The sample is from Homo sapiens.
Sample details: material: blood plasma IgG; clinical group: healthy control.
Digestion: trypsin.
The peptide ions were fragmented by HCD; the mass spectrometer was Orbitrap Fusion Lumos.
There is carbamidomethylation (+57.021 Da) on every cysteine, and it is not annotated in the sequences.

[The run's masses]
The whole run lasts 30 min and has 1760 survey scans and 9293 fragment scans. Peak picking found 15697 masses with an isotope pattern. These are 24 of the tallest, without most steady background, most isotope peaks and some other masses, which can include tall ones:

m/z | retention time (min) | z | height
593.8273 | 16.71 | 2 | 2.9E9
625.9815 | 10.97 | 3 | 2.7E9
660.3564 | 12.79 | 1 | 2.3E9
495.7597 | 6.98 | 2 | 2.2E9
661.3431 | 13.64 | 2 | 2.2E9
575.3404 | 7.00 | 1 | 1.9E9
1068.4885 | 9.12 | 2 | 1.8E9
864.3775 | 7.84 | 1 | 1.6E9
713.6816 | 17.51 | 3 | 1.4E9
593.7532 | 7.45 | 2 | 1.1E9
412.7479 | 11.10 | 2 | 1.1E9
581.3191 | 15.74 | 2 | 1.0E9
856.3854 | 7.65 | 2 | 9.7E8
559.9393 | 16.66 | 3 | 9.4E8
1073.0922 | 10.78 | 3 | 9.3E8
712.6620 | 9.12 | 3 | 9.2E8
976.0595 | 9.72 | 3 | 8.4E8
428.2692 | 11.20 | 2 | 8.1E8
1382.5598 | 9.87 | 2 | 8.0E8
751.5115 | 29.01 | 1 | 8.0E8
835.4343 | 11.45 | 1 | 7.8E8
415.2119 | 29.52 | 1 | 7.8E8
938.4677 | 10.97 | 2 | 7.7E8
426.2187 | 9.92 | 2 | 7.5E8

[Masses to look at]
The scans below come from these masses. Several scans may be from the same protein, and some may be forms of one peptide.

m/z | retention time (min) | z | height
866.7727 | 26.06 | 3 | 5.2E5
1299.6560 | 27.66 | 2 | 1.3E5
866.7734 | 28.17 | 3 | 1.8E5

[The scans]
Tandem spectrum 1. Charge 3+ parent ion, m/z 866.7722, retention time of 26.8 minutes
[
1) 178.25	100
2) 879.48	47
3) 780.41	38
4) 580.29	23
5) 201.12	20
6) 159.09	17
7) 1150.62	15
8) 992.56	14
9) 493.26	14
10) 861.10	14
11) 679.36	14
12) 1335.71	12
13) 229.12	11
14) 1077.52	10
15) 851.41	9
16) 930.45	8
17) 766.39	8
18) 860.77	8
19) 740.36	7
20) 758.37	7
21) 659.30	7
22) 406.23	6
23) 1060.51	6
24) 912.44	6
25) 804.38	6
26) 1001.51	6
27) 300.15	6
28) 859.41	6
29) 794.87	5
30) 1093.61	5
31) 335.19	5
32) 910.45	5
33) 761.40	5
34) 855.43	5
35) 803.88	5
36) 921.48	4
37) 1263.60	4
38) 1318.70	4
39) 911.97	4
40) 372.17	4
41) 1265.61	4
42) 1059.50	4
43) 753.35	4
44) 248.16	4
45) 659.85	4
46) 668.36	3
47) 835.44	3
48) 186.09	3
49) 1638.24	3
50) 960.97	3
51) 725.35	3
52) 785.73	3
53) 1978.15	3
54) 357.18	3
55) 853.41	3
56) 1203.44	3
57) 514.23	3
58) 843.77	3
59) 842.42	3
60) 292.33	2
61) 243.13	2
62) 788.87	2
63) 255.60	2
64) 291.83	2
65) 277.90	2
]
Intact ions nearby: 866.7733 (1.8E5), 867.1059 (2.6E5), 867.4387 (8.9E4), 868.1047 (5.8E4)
What each peak is:
248.16: y2
335.19: y3
406.23: y4
493.26: y5
580.29: y6
679.36: y7
780.41: y8
879.48: y9
992.56: y10
1093.61: y11
1150.62: y12
1335.71: y14
668.36: y14^2+
761.40: y15^2+
659.85: y14-NH3^2+
186.09: int GQ
201.12: int VT
372.17: int WGQ
Plausible peptides:
* RDTAMFFAHWGQGTLVTVSSASTK - 90%

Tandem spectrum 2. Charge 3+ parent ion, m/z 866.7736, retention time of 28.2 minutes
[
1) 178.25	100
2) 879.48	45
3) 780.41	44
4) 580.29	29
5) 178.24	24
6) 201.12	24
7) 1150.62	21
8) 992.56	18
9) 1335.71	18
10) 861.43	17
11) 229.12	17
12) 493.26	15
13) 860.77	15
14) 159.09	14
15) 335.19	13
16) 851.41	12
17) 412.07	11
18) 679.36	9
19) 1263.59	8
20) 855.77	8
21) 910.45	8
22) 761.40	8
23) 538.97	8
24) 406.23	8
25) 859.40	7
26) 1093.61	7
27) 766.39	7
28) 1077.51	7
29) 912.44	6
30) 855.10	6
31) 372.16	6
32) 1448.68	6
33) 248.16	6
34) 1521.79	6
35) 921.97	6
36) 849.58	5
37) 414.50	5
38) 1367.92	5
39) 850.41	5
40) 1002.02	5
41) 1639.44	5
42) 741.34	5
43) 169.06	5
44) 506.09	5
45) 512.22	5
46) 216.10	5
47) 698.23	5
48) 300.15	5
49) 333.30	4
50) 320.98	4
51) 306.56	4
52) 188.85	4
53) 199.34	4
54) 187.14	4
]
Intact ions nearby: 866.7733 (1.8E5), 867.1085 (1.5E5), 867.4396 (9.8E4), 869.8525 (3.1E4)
The same precursor as scan 1. The peaks in common include scan 1's y7, y8, y9, y10, y11, y12, y14 and y15^2+.
What each peak is:
248.16: y2
335.19: y3
406.23: y4
493.26: y5
580.29: y6
679.36: y7
780.41: y8
879.48: y9
992.56: y10
1093.61: y11
1150.62: y12
1335.71: y14
1521.79: y15
761.40: y15^2+
860.77: prec-H2O^3+
201.12: int VT
372.16: int WGQ
Plausible peptides:
* RDTAMFFAHWGQGTLVTVSSASTK - 90%

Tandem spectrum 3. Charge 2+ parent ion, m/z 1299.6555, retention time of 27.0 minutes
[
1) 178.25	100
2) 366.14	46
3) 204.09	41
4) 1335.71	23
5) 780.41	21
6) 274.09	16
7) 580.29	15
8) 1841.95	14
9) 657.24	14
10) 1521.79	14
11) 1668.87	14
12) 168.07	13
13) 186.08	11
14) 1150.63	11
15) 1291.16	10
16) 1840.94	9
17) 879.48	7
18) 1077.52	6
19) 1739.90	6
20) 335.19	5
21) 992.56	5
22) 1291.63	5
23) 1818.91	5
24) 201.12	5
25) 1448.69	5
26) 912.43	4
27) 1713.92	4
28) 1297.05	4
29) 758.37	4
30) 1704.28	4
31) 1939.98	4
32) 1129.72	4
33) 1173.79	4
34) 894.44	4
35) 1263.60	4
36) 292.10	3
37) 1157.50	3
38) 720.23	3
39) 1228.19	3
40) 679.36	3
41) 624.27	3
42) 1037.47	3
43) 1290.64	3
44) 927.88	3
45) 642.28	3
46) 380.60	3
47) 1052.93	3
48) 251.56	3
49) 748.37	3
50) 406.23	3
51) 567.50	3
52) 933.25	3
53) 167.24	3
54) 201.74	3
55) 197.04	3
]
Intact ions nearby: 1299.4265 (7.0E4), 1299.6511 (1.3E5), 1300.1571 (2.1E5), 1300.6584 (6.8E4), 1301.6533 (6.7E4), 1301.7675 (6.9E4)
Same neutral mass as scan 1, in a different charge state and at about the same time. The peaks in common include scan 1's y4, y6, y7, y8, y9, y10, y12 and y14.
What each peak is:
335.19: y3
406.23: y4
580.29: y6
679.36: y7
780.41: y8
879.48: y9
992.56: y10
1150.63: y12
1335.71: y14
1521.79: y15
1263.60: b10
1818.91: b16
1290.64: prec-H2O^2+
Plausible peptides:
* RDTAMFFAHWGQGTLVTVSSASTK - 90%

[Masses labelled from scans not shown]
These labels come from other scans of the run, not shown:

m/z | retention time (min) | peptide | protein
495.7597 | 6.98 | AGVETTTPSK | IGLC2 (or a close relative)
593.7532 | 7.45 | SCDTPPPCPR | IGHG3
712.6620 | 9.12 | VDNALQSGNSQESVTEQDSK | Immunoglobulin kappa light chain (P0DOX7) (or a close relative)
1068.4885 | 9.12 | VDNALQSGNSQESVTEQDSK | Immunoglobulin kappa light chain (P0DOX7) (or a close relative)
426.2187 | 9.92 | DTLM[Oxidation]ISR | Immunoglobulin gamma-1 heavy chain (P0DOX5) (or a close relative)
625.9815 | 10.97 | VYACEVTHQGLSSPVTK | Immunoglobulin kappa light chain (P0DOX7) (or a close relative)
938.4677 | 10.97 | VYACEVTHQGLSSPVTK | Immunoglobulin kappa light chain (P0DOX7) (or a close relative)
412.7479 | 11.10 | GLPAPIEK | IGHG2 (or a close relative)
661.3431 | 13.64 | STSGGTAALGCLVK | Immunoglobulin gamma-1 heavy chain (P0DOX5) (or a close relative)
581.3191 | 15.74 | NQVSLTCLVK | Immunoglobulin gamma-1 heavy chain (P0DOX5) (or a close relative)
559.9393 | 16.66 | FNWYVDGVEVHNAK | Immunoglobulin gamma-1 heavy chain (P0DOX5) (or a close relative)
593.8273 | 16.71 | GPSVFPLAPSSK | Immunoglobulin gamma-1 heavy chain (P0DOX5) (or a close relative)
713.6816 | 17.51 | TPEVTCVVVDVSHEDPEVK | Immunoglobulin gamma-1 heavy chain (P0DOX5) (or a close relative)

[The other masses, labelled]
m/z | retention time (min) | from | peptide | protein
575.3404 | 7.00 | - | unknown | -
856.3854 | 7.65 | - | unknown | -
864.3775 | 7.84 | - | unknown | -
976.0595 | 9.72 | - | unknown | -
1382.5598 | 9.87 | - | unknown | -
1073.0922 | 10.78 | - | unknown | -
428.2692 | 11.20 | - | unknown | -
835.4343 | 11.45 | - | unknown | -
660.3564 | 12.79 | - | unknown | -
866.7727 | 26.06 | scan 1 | RDTAMFFAHWGQGTLVTVSSASTK | Immunoglobulin gamma-1 heavy chain (P0DOX5)
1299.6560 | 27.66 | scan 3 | RDTAMFFAHWGQGTLVTVSSASTK | Immunoglobulin gamma-1 heavy chain (P0DOX5)
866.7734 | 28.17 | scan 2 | RDTAMFFAHWGQGTLVTVSSASTK | Immunoglobulin gamma-1 heavy chain (P0DOX5)
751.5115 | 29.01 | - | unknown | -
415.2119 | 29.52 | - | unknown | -